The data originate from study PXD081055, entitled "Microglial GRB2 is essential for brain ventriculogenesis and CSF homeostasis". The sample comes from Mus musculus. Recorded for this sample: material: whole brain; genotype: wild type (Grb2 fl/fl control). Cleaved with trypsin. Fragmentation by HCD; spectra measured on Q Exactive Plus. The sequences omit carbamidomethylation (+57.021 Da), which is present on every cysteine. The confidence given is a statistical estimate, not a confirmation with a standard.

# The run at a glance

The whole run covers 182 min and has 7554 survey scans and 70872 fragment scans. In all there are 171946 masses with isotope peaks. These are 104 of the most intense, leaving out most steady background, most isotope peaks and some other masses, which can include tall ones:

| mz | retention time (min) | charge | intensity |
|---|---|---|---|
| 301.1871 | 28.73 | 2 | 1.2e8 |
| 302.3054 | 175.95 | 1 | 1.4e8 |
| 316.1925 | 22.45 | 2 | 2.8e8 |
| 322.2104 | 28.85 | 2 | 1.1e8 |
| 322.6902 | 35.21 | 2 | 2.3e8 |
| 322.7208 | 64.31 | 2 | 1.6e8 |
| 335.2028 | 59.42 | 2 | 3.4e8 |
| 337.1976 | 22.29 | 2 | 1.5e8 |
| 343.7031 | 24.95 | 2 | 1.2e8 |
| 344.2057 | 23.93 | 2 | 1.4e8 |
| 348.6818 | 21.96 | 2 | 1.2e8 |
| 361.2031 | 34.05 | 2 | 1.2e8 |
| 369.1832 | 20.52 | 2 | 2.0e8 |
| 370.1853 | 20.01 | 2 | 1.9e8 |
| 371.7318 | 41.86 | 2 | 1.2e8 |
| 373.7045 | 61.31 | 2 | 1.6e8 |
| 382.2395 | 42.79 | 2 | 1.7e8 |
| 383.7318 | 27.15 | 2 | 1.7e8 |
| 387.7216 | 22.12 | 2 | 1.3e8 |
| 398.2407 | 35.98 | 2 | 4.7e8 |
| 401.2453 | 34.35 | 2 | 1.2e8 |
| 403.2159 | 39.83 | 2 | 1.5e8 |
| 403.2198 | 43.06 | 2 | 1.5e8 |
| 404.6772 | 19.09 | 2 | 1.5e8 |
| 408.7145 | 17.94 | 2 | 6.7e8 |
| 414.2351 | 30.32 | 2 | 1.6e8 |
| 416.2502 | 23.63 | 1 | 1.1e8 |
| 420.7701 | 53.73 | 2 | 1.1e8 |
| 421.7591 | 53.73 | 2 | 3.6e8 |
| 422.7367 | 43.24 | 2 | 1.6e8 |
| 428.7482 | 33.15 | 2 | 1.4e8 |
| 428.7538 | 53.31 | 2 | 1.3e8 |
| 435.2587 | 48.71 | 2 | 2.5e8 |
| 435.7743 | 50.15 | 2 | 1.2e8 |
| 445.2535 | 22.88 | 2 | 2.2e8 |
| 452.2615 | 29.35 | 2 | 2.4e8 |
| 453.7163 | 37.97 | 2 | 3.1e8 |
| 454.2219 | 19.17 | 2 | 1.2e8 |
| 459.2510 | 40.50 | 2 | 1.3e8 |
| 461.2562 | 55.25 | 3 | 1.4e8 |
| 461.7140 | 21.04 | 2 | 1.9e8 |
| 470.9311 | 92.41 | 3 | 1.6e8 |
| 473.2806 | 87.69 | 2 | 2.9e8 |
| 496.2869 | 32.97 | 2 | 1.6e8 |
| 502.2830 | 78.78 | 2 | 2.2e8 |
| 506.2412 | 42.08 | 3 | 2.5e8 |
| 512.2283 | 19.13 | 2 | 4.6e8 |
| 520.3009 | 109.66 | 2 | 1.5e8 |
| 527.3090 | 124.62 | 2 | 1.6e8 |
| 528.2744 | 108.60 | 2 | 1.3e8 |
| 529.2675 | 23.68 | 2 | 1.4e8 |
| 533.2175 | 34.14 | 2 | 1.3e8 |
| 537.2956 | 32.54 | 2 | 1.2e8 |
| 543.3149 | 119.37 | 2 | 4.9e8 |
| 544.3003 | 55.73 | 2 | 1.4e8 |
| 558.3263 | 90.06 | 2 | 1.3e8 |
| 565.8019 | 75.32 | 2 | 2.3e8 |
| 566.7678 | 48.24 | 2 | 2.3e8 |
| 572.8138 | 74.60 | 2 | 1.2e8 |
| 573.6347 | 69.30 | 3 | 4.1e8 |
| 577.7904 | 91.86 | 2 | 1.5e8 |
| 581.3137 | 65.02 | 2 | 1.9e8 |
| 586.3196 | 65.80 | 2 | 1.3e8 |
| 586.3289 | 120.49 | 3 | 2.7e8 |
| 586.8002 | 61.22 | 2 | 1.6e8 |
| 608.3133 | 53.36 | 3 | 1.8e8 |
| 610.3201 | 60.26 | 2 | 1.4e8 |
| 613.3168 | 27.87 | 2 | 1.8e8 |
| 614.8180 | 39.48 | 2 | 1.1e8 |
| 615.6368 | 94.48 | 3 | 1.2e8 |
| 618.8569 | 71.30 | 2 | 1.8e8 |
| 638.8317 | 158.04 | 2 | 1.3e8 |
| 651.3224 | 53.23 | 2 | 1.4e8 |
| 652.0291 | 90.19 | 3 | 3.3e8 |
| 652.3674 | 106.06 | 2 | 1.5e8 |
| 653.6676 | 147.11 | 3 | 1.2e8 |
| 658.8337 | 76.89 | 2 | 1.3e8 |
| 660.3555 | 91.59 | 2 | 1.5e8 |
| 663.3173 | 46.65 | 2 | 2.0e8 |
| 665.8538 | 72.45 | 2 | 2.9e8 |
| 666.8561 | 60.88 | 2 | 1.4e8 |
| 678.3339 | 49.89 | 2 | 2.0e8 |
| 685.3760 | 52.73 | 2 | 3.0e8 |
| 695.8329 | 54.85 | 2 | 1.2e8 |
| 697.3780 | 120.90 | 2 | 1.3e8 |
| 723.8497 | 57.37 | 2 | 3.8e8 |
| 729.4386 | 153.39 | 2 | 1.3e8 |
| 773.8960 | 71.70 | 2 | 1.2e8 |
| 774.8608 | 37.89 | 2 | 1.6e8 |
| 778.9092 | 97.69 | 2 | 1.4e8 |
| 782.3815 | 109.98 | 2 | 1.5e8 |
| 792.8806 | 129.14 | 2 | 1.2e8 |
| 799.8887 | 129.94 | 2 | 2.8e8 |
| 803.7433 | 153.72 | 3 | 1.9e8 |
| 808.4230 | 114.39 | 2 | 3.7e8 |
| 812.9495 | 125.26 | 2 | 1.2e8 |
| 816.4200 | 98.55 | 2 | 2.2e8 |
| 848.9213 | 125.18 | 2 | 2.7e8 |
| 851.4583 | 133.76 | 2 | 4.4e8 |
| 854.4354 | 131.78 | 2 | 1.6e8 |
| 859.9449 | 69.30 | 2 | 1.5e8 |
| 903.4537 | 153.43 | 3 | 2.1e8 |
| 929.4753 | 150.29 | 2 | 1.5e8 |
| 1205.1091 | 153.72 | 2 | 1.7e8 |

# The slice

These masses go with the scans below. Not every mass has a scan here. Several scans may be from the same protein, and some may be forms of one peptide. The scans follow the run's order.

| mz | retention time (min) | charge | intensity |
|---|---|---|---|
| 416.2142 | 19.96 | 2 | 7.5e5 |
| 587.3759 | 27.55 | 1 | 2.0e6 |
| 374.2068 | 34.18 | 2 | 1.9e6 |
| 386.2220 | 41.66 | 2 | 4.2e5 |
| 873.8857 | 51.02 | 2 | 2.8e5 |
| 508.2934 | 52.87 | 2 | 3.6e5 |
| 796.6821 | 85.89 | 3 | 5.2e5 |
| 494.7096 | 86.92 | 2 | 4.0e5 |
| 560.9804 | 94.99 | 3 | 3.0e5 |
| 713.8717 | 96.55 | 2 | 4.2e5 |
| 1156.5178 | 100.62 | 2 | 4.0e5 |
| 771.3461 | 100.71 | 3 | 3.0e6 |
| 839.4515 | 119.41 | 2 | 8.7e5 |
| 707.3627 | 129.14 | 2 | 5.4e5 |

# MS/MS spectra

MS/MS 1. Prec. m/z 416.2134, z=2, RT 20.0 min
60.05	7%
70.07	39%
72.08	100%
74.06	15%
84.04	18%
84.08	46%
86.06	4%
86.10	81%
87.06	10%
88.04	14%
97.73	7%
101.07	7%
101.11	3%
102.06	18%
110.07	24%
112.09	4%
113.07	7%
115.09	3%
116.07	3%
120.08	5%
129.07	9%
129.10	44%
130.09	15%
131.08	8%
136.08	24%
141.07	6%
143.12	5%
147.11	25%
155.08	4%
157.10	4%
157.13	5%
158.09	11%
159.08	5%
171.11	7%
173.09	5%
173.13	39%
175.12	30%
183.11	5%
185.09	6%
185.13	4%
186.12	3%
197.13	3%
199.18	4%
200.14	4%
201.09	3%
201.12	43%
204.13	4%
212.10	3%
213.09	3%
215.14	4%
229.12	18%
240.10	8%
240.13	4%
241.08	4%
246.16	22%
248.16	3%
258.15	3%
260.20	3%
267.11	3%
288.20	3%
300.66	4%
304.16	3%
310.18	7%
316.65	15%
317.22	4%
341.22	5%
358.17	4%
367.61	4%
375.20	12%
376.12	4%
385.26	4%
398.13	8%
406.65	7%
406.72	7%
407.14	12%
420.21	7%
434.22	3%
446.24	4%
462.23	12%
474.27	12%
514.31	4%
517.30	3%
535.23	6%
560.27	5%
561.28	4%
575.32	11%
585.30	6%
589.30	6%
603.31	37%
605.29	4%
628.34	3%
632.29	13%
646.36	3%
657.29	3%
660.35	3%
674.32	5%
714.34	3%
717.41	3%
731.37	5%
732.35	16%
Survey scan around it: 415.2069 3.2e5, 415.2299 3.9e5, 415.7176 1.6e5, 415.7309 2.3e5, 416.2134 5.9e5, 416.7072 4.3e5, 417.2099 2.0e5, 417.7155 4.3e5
Best hit: VEEVEAR
Confidence in the match: 99%
Protein: 5'-AMP-activated protein kinase catalytic subunit alpha-2 (Prkaa2, Q8BRK8)
Peak annotations: 72.08 = imm(V), 84.04 = imm(E-H2O), 102.06 = imm(E), 112.09 = imm(R-NH3), 158.09 = y1-NH3, 175.12 = y1, 201.12 = a2, 229.12 = b2, 246.16 = y2, 375.20 = y3, 474.27 = y4, 585.30 = y5-H2O, 603.31 = y5, 714.34 = y6-H2O, 732.35 = y6

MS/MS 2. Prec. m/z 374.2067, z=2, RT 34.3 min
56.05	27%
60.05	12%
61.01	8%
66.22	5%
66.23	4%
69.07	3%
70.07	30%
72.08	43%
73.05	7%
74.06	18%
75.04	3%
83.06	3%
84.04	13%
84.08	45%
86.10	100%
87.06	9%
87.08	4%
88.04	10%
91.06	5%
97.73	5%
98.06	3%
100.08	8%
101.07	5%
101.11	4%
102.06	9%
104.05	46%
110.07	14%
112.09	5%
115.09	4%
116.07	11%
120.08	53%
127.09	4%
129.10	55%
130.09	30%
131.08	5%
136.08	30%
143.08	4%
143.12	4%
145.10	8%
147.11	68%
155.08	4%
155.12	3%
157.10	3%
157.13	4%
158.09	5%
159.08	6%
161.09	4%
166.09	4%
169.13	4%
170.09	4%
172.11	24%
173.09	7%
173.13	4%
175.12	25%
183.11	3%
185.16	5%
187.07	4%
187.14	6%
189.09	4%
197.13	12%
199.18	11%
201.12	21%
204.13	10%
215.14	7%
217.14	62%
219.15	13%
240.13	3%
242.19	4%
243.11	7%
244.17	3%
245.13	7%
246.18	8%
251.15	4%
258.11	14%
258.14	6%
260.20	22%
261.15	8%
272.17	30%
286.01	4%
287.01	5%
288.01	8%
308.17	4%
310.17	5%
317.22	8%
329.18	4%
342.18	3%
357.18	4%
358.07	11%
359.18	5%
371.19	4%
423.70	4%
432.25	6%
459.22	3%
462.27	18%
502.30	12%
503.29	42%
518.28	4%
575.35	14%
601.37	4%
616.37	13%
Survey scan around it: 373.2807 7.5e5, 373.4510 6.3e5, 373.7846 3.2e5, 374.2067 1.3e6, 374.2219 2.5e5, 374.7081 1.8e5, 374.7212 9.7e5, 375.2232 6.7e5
Best hit: MIADAVK
Confidence in the match: 99%
Protein: Isocitrate dehydrogenase [NAD] subunit, mitochondrial (Idh3b, Q91VA7)
Peak annotations: 72.08 = imm(V), 84.08 = imm(K-NH3), 86.10 = imm(L/I), 88.04 = imm(D), 101.11 = imm(K), 104.05 = imm(M), 129.10 = y1-H2O, 130.09 = y1-NH3, 147.11 = y1, 217.14 = a2, 245.13 = b2, 246.18 = y2, 258.11 = internal-ADA, 317.22 = y3, 357.18 = internal-ADAV, 371.19 = internal-IADA, 432.25 = y4, 503.29 = y5, 616.37 = y6

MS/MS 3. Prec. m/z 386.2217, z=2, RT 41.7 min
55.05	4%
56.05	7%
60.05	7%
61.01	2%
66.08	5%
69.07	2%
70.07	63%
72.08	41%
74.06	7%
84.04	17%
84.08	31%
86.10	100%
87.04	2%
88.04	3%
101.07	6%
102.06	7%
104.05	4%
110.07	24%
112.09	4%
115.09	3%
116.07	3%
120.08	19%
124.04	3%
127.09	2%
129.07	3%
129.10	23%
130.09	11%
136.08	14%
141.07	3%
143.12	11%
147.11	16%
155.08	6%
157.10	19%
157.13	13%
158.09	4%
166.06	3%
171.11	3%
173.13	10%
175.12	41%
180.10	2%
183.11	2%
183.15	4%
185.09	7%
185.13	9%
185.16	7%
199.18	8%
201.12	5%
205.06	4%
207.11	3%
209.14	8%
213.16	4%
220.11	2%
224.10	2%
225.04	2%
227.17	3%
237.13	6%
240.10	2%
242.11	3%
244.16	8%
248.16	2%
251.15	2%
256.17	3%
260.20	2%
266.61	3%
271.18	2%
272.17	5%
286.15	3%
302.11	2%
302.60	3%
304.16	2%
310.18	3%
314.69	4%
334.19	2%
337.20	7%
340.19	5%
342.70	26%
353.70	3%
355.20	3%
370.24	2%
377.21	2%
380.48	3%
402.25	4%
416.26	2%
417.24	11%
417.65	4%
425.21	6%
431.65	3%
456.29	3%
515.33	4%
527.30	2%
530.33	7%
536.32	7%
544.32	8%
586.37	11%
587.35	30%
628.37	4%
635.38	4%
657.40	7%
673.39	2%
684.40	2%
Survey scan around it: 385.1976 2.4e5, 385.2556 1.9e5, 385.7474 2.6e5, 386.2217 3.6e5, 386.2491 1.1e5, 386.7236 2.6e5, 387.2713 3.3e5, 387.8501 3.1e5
Best hit: SPGLLER
Confidence in the match: 99%
Protein: Ankyrin repeat domain 34A (Ankrd34a, B2RW11)
Peak annotations: 60.05 = a1, 70.07 = imm(P), 84.04 = imm(E-H2O), 86.10 = imm(L/I), 102.06 = imm(E), 112.09 = imm(R-NH3), 157.10 = a2, 158.09 = y1-NH3, 175.12 = y1, 185.09 = b2, 224.10 = b3-H2O, 242.11 = b3, 286.15 = y2-H2O, 304.16 = y2, 334.19 = y6-NH3^2, 342.70 = y6^2, 355.20 = b4, 377.21 = parent-H2O^2, 417.24 = y3, 530.33 = y4, 587.35 = y5, 684.40 = y6

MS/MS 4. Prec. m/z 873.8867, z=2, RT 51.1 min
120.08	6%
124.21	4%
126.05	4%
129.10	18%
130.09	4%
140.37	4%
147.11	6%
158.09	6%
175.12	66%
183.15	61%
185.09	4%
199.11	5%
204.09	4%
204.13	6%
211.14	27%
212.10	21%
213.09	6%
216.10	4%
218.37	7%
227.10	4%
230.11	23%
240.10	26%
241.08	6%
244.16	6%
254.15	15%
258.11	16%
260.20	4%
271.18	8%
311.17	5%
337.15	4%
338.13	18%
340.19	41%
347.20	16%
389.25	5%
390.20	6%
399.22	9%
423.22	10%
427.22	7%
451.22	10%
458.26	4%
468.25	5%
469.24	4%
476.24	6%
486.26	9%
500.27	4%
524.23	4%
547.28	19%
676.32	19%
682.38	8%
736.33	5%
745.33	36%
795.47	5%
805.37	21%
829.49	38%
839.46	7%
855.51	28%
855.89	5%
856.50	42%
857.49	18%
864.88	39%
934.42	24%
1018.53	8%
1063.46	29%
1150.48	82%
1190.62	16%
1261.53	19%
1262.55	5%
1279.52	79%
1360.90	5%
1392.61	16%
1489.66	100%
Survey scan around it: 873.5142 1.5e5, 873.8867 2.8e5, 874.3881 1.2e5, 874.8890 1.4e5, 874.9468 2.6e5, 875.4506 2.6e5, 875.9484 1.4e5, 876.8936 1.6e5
Best hit: QEPIESEEEEAEATR
Confidence in the match: 99%
Protein: Histone deacetylase 4 (Hdac4, Q6NZM9)
Peak annotations: 158.09 = y1-NH3, 175.12 = y1, 183.15 = internal-PI-CO, 199.11 = internal-EP-CO, 211.14 = internal-PI, 227.10 = internal-EP, 230.11 = a2, 240.10 = b2-H2O, 241.08 = b2-NH3, 258.11 = b2, 337.15 = b3-H2O, 338.13 = b3-NH3, 340.19 = internal-EPI, 347.20 = y3, 427.22 = internal-PIES, 451.22 = b4-NH3, 476.24 = y4, 547.28 = y5, 676.32 = y6, 736.33 = y13-H2O^2, 745.33 = y13^2, 805.37 = y7, 864.88 = parent-H2O^2, 934.42 = y8, 1063.46 = y9, 1150.48 = y10, 1279.52 = y11, 1392.61 = y12, 1489.66 = y13

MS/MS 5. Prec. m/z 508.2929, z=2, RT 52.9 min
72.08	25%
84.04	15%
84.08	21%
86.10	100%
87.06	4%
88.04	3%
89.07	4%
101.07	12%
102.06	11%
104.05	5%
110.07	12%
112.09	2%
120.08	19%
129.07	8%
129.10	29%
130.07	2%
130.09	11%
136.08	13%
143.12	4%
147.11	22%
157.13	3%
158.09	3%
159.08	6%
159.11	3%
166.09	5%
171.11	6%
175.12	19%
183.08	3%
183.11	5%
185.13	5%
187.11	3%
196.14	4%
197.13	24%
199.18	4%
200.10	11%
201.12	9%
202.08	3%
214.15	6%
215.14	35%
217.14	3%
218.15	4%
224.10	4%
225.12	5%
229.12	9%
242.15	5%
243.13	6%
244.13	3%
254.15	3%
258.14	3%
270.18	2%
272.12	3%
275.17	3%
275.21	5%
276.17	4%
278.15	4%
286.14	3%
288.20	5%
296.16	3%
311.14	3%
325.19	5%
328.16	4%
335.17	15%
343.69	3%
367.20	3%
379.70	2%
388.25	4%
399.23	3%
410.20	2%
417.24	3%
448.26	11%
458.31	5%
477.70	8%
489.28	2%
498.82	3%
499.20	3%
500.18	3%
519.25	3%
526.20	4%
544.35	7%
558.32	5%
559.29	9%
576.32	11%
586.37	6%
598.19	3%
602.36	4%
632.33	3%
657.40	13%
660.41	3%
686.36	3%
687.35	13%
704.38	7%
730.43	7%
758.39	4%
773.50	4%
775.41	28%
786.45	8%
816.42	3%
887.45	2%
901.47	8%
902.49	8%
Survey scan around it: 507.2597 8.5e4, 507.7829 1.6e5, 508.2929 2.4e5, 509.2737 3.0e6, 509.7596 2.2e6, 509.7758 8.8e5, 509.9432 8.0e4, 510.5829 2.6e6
Best hit: LGDSVGVLQK
Confidence in the match: 99%
Protein: Protein phosphatase Slingshot homolog 2 (Ssh2, Q5SW75)
Peak annotations: 72.08 = imm(V), 84.04 = imm(Q-NH3), 84.08 = imm(K-NH3), 86.10 = imm(L/I), 88.04 = imm(D), 101.07 = imm(Q), 129.10 = y1-H2O, 130.09 = y1-NH3, 143.12 = a2, 147.11 = y1, 171.11 = b2, 244.13 = internal-SVG, 258.14 = a3, 270.18 = internal-GVL, 275.17 = y2, 286.14 = b3, 388.25 = y3, 544.35 = y5, 902.49 = y9

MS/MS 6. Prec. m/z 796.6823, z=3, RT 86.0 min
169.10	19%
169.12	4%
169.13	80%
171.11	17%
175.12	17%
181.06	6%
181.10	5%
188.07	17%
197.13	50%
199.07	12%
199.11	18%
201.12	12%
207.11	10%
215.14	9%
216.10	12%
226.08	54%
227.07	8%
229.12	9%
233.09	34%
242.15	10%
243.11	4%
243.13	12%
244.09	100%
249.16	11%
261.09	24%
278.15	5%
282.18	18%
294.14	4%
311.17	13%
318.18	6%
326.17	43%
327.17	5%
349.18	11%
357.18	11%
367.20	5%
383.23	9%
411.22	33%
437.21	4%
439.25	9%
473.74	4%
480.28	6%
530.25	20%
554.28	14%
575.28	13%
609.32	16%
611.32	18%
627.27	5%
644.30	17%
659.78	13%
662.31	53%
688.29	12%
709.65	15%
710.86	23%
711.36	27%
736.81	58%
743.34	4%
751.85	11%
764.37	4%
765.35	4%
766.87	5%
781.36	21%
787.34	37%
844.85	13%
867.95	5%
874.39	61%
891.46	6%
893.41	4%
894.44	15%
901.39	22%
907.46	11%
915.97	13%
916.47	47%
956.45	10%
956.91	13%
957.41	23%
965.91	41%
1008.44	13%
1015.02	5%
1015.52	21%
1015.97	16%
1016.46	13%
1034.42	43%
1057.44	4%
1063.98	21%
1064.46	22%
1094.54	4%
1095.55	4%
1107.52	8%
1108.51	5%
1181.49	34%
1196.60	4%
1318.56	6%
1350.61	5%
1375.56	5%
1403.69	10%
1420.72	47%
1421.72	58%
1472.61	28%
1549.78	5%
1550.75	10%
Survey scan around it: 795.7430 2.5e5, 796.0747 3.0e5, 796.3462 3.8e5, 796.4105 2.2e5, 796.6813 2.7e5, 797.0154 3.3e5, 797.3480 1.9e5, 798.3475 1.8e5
Best hit: MEPVELDTPGHFCPDSPESSR picked at isotope +1
Confidence in the match: 99%
Protein: Ankyrin repeat domain 34A (Ankrd34a, B2RW11)
Peak annotations: 175.12 = y1, 233.09 = a2, 261.09 = b2, 326.17 = internal-EPV, 349.18 = y3, 439.25 = internal-PVEL, 554.28 = internal-PVELD, 575.28 = y5, 644.30 = y6-H2O, 659.78 = y11^2, 662.31 = y6, 688.29 = y12^2, 709.65 = y19^3, 736.81 = y13^2, 787.34 = y14^2, 844.85 = y15^2, 874.39 = y8, 901.39 = y16^2, 956.91 = y17-H2O^2, 957.41 = y17-NH3^2, 965.91 = y17^2, 1034.42 = y9, 1063.98 = y19^2, 1181.49 = y10, 1318.56 = y11, 1375.56 = y12, 1472.61 = y13

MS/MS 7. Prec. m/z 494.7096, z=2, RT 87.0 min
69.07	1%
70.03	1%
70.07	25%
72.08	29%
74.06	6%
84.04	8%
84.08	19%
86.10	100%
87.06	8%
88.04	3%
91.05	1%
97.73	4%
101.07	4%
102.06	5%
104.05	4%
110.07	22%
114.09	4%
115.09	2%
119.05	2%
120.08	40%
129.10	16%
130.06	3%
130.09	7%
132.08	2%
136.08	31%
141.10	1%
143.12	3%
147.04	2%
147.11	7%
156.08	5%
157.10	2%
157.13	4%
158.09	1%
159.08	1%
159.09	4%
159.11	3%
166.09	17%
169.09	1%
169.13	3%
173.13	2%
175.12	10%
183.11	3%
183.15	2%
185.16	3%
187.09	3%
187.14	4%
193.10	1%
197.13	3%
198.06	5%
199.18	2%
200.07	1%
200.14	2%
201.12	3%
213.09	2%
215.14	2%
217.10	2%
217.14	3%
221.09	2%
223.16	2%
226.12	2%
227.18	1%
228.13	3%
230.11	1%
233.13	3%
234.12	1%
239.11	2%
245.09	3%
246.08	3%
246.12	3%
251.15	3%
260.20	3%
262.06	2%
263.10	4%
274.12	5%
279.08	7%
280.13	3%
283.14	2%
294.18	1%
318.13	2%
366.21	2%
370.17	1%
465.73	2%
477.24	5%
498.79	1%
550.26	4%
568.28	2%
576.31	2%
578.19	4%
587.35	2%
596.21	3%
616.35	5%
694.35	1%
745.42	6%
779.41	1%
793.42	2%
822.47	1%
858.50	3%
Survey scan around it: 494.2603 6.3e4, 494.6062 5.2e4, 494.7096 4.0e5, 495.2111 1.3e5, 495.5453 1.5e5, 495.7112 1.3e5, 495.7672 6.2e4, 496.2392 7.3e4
Best hit: MM(ox)SETLNF
Confidence in the match: 75%
Alternatives: M(ox)MSETLNF, 20%
Localization is not certain.
Protein: Carboxypeptidase E (Cpe, Q00493)
Peak annotations, taking the likeliest candidate: 74.06 = imm(T), 84.04 = imm(E-H2O), 86.10 = imm(L/I), 87.06 = imm(N), 102.06 = imm(E), 104.05 = imm(M), 120.08 = imm(F), 166.09 = y1, 263.10 = y2-NH3, 279.08 = b2, 280.13 = y2, 318.13 = internal-SET, 477.24 = y4-NH3, 578.19 = b5-H2O, 596.21 = b5

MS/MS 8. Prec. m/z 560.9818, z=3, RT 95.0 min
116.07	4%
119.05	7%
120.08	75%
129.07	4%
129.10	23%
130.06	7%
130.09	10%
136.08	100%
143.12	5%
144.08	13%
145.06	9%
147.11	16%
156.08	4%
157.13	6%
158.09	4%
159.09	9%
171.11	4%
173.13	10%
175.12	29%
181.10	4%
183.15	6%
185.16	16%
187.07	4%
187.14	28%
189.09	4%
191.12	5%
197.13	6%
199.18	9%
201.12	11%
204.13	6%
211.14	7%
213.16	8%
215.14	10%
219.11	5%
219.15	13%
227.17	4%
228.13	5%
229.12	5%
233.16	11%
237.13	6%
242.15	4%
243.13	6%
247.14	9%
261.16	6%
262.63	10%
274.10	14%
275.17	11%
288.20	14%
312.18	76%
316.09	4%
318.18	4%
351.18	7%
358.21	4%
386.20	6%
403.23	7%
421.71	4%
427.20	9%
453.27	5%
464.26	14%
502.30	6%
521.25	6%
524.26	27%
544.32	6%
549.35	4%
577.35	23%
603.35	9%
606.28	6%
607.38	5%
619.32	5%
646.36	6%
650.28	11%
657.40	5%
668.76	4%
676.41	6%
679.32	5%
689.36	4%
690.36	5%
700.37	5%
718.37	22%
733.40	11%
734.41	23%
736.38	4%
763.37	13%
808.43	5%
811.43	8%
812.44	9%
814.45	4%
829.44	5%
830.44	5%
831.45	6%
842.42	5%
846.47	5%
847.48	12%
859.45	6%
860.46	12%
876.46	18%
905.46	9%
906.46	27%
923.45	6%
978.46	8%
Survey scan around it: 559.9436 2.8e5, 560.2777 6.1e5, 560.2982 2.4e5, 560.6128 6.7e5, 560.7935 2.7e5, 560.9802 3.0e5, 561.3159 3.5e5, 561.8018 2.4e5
Best hit: VHNLLVSSLDTVQAGK
Confidence in the match: 90%
Protein: HEAT repeat-containing protein 5B (Heatr5b, Q8C547)
Peak annotations: 129.10 = y1-H2O, 130.09 = y1-NH3, 147.11 = y1, 204.13 = y2, 237.13 = b2, 275.17 = y3, 351.18 = b3, 386.20 = y4-NH3, 403.23 = y4, 464.26 = b4, 502.30 = y5, 549.35 = a5, 577.35 = b5, 603.35 = y6, 676.41 = b6, 700.37 = y7-H2O, 718.37 = y7, 831.45 = y8

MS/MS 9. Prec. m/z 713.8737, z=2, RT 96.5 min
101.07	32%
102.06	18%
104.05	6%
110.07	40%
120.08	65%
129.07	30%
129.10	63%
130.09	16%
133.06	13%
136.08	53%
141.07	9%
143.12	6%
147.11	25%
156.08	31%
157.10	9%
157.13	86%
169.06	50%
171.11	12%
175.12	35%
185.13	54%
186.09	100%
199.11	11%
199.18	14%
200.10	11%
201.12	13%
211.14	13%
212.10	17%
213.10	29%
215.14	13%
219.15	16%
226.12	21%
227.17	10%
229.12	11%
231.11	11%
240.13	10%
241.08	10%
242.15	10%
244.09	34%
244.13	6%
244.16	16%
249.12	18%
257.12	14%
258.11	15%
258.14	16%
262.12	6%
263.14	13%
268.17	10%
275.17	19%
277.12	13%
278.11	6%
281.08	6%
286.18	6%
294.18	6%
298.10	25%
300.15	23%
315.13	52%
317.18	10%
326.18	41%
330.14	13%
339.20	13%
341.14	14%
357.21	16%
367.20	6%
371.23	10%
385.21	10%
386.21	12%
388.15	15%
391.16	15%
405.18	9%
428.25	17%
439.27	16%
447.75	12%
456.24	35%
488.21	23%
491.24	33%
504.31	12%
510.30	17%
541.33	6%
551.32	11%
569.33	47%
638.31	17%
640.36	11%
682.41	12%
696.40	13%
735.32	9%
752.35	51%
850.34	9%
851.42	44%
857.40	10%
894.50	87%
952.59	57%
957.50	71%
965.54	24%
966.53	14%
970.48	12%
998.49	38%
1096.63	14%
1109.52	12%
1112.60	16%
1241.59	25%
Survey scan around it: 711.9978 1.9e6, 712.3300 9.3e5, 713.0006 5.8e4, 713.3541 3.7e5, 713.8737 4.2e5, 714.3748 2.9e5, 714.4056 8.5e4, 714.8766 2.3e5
Best hit: GQEFAPTSVAIIGH
Confidence in the match: 99%
Protein: GPI inositol-deacylase (Pgap1, Q3UUQ7)
Peak annotations: 101.07 = imm(Q), 102.06 = imm(E), 110.07 = imm(H), 120.08 = imm(F), 156.08 = y1, 169.06 = b2-NH3, 186.09 = b2, 213.10 = y2, 240.13 = internal-SVA-H2O, 258.14 = internal-SVA, 298.10 = b3-NH3, 315.13 = b3, 326.18 = y3, 371.23 = internal-SVAI, 385.21 = internal-PTSV, 405.18 = internal-QEF, 439.27 = y4, 447.75 = y9^2, 456.24 = internal-PTSVA, 510.30 = y5, 569.33 = internal-PTSVAI, 696.40 = y7, 894.50 = y9, 965.54 = y10, 1112.60 = y11

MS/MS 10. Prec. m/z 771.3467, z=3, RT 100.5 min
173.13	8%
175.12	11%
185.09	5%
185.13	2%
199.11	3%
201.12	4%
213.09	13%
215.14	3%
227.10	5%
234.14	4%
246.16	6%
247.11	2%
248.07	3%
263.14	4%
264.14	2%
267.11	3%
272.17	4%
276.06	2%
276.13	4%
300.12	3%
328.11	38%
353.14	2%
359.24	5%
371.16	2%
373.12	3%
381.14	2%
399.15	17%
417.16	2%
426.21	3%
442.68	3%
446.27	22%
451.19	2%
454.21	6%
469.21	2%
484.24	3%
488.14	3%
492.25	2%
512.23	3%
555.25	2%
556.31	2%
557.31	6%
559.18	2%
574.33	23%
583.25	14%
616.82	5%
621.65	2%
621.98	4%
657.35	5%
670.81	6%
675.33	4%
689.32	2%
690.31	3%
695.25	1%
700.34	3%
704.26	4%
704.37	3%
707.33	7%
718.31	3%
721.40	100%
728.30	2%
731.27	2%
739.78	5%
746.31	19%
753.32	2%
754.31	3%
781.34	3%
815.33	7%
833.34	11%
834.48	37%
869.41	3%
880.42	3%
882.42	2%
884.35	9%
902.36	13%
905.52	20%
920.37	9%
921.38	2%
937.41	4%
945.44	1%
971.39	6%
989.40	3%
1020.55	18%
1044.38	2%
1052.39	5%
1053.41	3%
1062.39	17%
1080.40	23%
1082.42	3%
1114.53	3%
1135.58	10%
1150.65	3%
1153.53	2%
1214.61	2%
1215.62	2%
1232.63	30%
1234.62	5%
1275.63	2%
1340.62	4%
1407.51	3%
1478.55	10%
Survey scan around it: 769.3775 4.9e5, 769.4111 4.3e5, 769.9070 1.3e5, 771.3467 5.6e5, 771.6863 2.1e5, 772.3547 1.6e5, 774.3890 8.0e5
Best hit: SGTAHEYSSCPDDAIFQSLAR
Confidence in the match: 99%
Protein: Carboxypeptidase E (Cpe, Q00493)
Peak annotations: 173.13 = internal-SL-CO, 175.12 = y1, 185.09 = internal-PD-CO, 185.13 = internal-AI, 201.12 = internal-SL, 213.09 = internal-PD, 246.16 = y2, 248.07 = internal-SC, 267.11 = internal-HE, 276.13 = internal-FQ, 328.11 = internal-PDD, 359.24 = y3, 373.12 = internal-CPD, 399.15 = internal-PDDA, 426.21 = a5, 446.27 = y4, 454.21 = b5, 488.14 = internal-CPDD, 512.23 = internal-PDDAI, 555.25 = a6, 556.31 = y5-H2O, 557.31 = y5-NH3, 574.33 = y5, 583.25 = b6, 616.82 = y11^2, 695.25 = b13-H2O^2, 704.26 = b13^2, 704.37 = y6-NH3, 718.31 = a7, 721.40 = y6, 728.30 = b7-H2O, 739.78 = b14^2, 746.31 = b7, 815.33 = b8-H2O, 833.34 = b8, 834.48 = y7, 902.36 = b9-H2O, 905.52 = y8, 920.37 = b9, 1020.55 = y9, 1062.39 = b10-H2O, 1080.40 = b10, 1135.58 = y10, 1214.61 = y11-H2O, 1215.62 = y11-H2O isotope, 1232.63 = y11, 1407.51 = b13, 1478.55 = b14

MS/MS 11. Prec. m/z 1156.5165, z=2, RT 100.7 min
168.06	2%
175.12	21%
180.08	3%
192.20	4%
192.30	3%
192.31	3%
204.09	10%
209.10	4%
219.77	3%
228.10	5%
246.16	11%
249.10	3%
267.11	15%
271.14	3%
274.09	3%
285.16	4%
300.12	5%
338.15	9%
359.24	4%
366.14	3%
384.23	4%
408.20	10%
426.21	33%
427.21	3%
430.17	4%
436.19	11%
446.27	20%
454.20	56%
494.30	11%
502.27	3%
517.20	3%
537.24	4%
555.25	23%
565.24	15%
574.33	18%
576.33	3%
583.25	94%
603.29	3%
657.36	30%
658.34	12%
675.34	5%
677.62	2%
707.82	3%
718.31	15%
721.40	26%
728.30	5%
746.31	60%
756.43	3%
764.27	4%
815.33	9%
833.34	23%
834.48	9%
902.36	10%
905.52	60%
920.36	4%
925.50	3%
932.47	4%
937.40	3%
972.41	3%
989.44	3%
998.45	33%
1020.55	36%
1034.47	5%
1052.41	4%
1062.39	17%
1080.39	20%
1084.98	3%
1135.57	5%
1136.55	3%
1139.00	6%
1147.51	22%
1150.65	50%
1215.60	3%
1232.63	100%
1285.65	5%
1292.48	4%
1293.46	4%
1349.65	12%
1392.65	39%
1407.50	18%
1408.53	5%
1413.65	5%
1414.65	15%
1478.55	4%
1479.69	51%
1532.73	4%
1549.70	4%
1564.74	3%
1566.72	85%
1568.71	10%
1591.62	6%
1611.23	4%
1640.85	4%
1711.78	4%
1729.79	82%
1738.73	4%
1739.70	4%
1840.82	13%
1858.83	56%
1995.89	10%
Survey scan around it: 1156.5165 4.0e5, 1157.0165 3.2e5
The same neutral mass as scan 10, at another charge and at about the same time. Recurring here: that scan's y4, y5, y6, y7, y8, y9, y10 and y11.
Best hit: SGTAHEYSSCPDDAIFQSLAR
Confidence in the match: 99%
Protein: Carboxypeptidase E (Cpe, Q00493)
Peak annotations: 175.12 = y1, 209.10 = internal-AH, 228.10 = b3-H2O, 246.16 = y2, 249.10 = internal-HE-H2O, 267.11 = internal-HE, 338.15 = internal-AHE, 359.24 = y3, 426.21 = a5, 430.17 = internal-HEY, 436.19 = b5-H2O, 446.27 = y4, 454.20 = b5, 517.20 = internal-HEYS, 555.25 = a6, 565.24 = b6-H2O, 574.33 = y5, 583.25 = b6, 718.31 = a7, 721.40 = y6, 728.30 = b7-H2O, 746.31 = b7, 815.33 = b8-H2O, 833.34 = b8, 834.48 = y7, 902.36 = b9-H2O, 905.52 = y8, 989.44 = y17-H2O^2, 998.45 = y17^2, 1020.55 = y9, 1052.41 = a10, 1062.39 = b10-H2O, 1080.39 = b10, 1135.57 = y10, 1147.51 = parent-H2O^2, 1215.60 = y11-NH3, 1232.63 = y11, 1292.48 = b12, 1392.65 = y12, 1407.50 = b13, 1478.55 = b14, 1479.69 = y13, 1549.70 = y14-NH3, 1566.72 = y14, 1591.62 = b15, 1711.78 = y15-H2O, 1729.79 = y15, 1840.82 = y16-H2O, 1858.83 = y16, 1995.89 = y17

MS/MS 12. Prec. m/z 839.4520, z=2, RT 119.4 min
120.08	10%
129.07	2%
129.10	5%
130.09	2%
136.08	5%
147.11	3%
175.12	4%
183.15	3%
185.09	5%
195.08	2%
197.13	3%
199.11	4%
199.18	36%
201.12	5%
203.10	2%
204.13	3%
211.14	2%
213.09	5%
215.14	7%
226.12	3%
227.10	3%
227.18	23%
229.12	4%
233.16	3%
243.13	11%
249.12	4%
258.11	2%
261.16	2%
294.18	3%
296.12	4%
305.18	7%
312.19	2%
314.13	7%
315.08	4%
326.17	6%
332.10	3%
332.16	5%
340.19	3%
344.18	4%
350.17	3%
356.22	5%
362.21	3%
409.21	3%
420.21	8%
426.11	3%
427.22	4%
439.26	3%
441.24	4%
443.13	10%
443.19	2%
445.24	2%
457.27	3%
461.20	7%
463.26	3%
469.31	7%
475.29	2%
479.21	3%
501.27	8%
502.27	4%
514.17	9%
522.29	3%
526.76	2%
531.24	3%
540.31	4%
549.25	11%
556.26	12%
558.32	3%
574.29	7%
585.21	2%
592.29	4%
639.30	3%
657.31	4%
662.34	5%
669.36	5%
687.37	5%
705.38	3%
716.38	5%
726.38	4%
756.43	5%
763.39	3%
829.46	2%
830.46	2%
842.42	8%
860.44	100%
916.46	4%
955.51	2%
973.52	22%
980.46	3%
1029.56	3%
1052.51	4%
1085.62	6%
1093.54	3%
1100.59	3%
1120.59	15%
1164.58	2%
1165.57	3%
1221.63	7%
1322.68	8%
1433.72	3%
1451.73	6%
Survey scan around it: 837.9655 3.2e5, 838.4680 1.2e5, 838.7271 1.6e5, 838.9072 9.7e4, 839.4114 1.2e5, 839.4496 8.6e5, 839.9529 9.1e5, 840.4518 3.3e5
Best hit: ILETTFIPTIEDTGK
Confidence in the match: 99%
Protein: Vascular cell adhesion protein 1 (Vcam1, P29533)
Peak annotations: 120.08 = imm(F), 129.10 = y1-H2O, 130.09 = y1-NH3, 147.11 = y1, 183.15 = internal-IP-CO, 185.09 = internal-TT-H2O, 197.13 = internal-TI-H2O, 199.11 = internal-PT, 199.18 = a2, 203.10 = internal-TT, 204.13 = y2, 211.14 = internal-IP, 215.14 = internal-TI, 227.18 = b2, 233.16 = internal-FI-CO, 243.13 = internal-LE, 249.12 = internal-TF, 261.16 = internal-FI, 294.18 = internal-IPT-H2O, 305.18 = y3, 312.19 = internal-IPT, 326.17 = internal-LET-H2O, 332.16 = internal-TTF-H2O, 344.18 = internal-LET, 350.17 = internal-TTF, 356.22 = b3, 362.21 = internal-TFI, 420.21 = y4, 439.26 = b4-H2O, 441.24 = internal-PTIE, 463.26 = internal-TTFI, 479.21 = internal-ETTF, 531.24 = y5-H2O, 549.25 = y5, 556.26 = internal-PTIED, 657.31 = internal-PTIEDT, 662.34 = y6, 687.37 = b6-H2O, 705.38 = b6, 763.39 = y7, 842.42 = y8-H2O, 860.44 = y8, 955.51 = y9-H2O, 973.52 = y9, 1120.59 = y10, 1221.63 = y11, 1322.68 = y12, 1433.72 = y13-H2O, 1451.73 = y13

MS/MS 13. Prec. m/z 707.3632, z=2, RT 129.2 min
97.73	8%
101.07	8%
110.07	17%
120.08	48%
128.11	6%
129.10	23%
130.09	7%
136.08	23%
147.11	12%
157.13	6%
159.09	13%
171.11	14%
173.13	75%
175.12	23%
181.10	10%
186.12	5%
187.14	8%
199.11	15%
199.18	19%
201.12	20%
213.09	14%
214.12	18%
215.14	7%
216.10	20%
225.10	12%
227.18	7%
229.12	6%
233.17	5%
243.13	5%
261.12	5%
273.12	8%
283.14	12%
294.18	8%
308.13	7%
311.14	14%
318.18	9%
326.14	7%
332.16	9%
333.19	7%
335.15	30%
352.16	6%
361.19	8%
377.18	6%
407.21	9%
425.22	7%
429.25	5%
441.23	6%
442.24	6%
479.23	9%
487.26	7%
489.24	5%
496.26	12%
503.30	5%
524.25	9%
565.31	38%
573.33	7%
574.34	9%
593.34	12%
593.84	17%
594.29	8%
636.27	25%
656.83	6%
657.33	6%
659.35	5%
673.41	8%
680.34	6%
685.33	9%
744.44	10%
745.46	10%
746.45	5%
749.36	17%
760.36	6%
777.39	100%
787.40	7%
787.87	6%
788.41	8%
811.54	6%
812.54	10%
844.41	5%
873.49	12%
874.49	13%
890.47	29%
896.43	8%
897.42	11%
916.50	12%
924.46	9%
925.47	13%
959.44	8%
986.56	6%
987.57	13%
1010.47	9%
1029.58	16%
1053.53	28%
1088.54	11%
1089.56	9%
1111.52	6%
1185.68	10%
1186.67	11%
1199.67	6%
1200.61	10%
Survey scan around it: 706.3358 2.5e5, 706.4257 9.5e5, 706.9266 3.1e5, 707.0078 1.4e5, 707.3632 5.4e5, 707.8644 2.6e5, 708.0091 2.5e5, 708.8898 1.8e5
Best hit: GGVFYIPDYLNR
Confidence in the match: 99%
Protein: 5'-AMP-activated protein kinase catalytic subunit alpha-2 (Prkaa2, Q8BRK8)
Peak annotations: 120.08 = imm(F), 136.08 = imm(Y), 175.12 = y1, 186.12 = a3, 214.12 = b3, 333.19 = a4, 361.19 = b4, 489.24 = internal-YIPD, 496.26 = a5, 524.25 = b5, 565.31 = y4, 680.34 = y5, 760.36 = y6-NH3, 777.39 = y6, 890.47 = y7, 1053.53 = y8, 1200.61 = y9

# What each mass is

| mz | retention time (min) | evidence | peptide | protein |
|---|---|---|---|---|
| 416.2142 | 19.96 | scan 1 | VEEVEAR | Prkaa2 |
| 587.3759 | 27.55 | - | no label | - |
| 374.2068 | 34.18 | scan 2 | MIADAVK | Idh3b |
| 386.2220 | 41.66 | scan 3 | SPGLLER | Ankrd34a |
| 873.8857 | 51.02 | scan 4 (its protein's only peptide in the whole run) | QEPIESEEEEAEATR | Hdac4 (rests on one peptide) |
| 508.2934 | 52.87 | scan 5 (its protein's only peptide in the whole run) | LGDSVGVLQK | Ssh2 (rests on one peptide) |
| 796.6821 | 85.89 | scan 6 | MEPVELDTPGHFCPDSPESSR picked at isotope +1 | Ankrd34a |
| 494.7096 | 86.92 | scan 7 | MM(ox)SETLNF (site uncertain) | Cpe |
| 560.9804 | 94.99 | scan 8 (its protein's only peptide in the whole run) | VHNLLVSSLDTVQAGK | Heatr5b (rests on one peptide) |
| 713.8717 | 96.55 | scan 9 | GQEFAPTSVAIIGH | Pgap1 |
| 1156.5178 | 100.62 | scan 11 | SGTAHEYSSCPDDAIFQSLAR | Cpe |
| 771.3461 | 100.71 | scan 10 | SGTAHEYSSCPDDAIFQSLAR | Cpe |
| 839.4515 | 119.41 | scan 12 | ILETTFIPTIEDTGK | Vcam1 |
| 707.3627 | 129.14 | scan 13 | GGVFYIPDYLNR | Prkaa2 |

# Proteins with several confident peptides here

- Scans 1 and 13: 2 peptides of 5'-AMP-activated protein kinase catalytic subunit alpha-2 (Prkaa2, Q8BRK8). These scans cover residues 111-117 and 228-239 of its 552 residues.
- Scans 3 and 6: 2 peptides of Ankyrin repeat domain 34A (Ankrd34a, B2RW11). These scans cover residues 335-355 and 399-405 of its 495 residues.
- Scans 7, 10 and 11: 2 peptides of Carboxypeptidase E (Cpe, Q00493). These scans cover residues 263-283 and 469-476 of its 476 residues.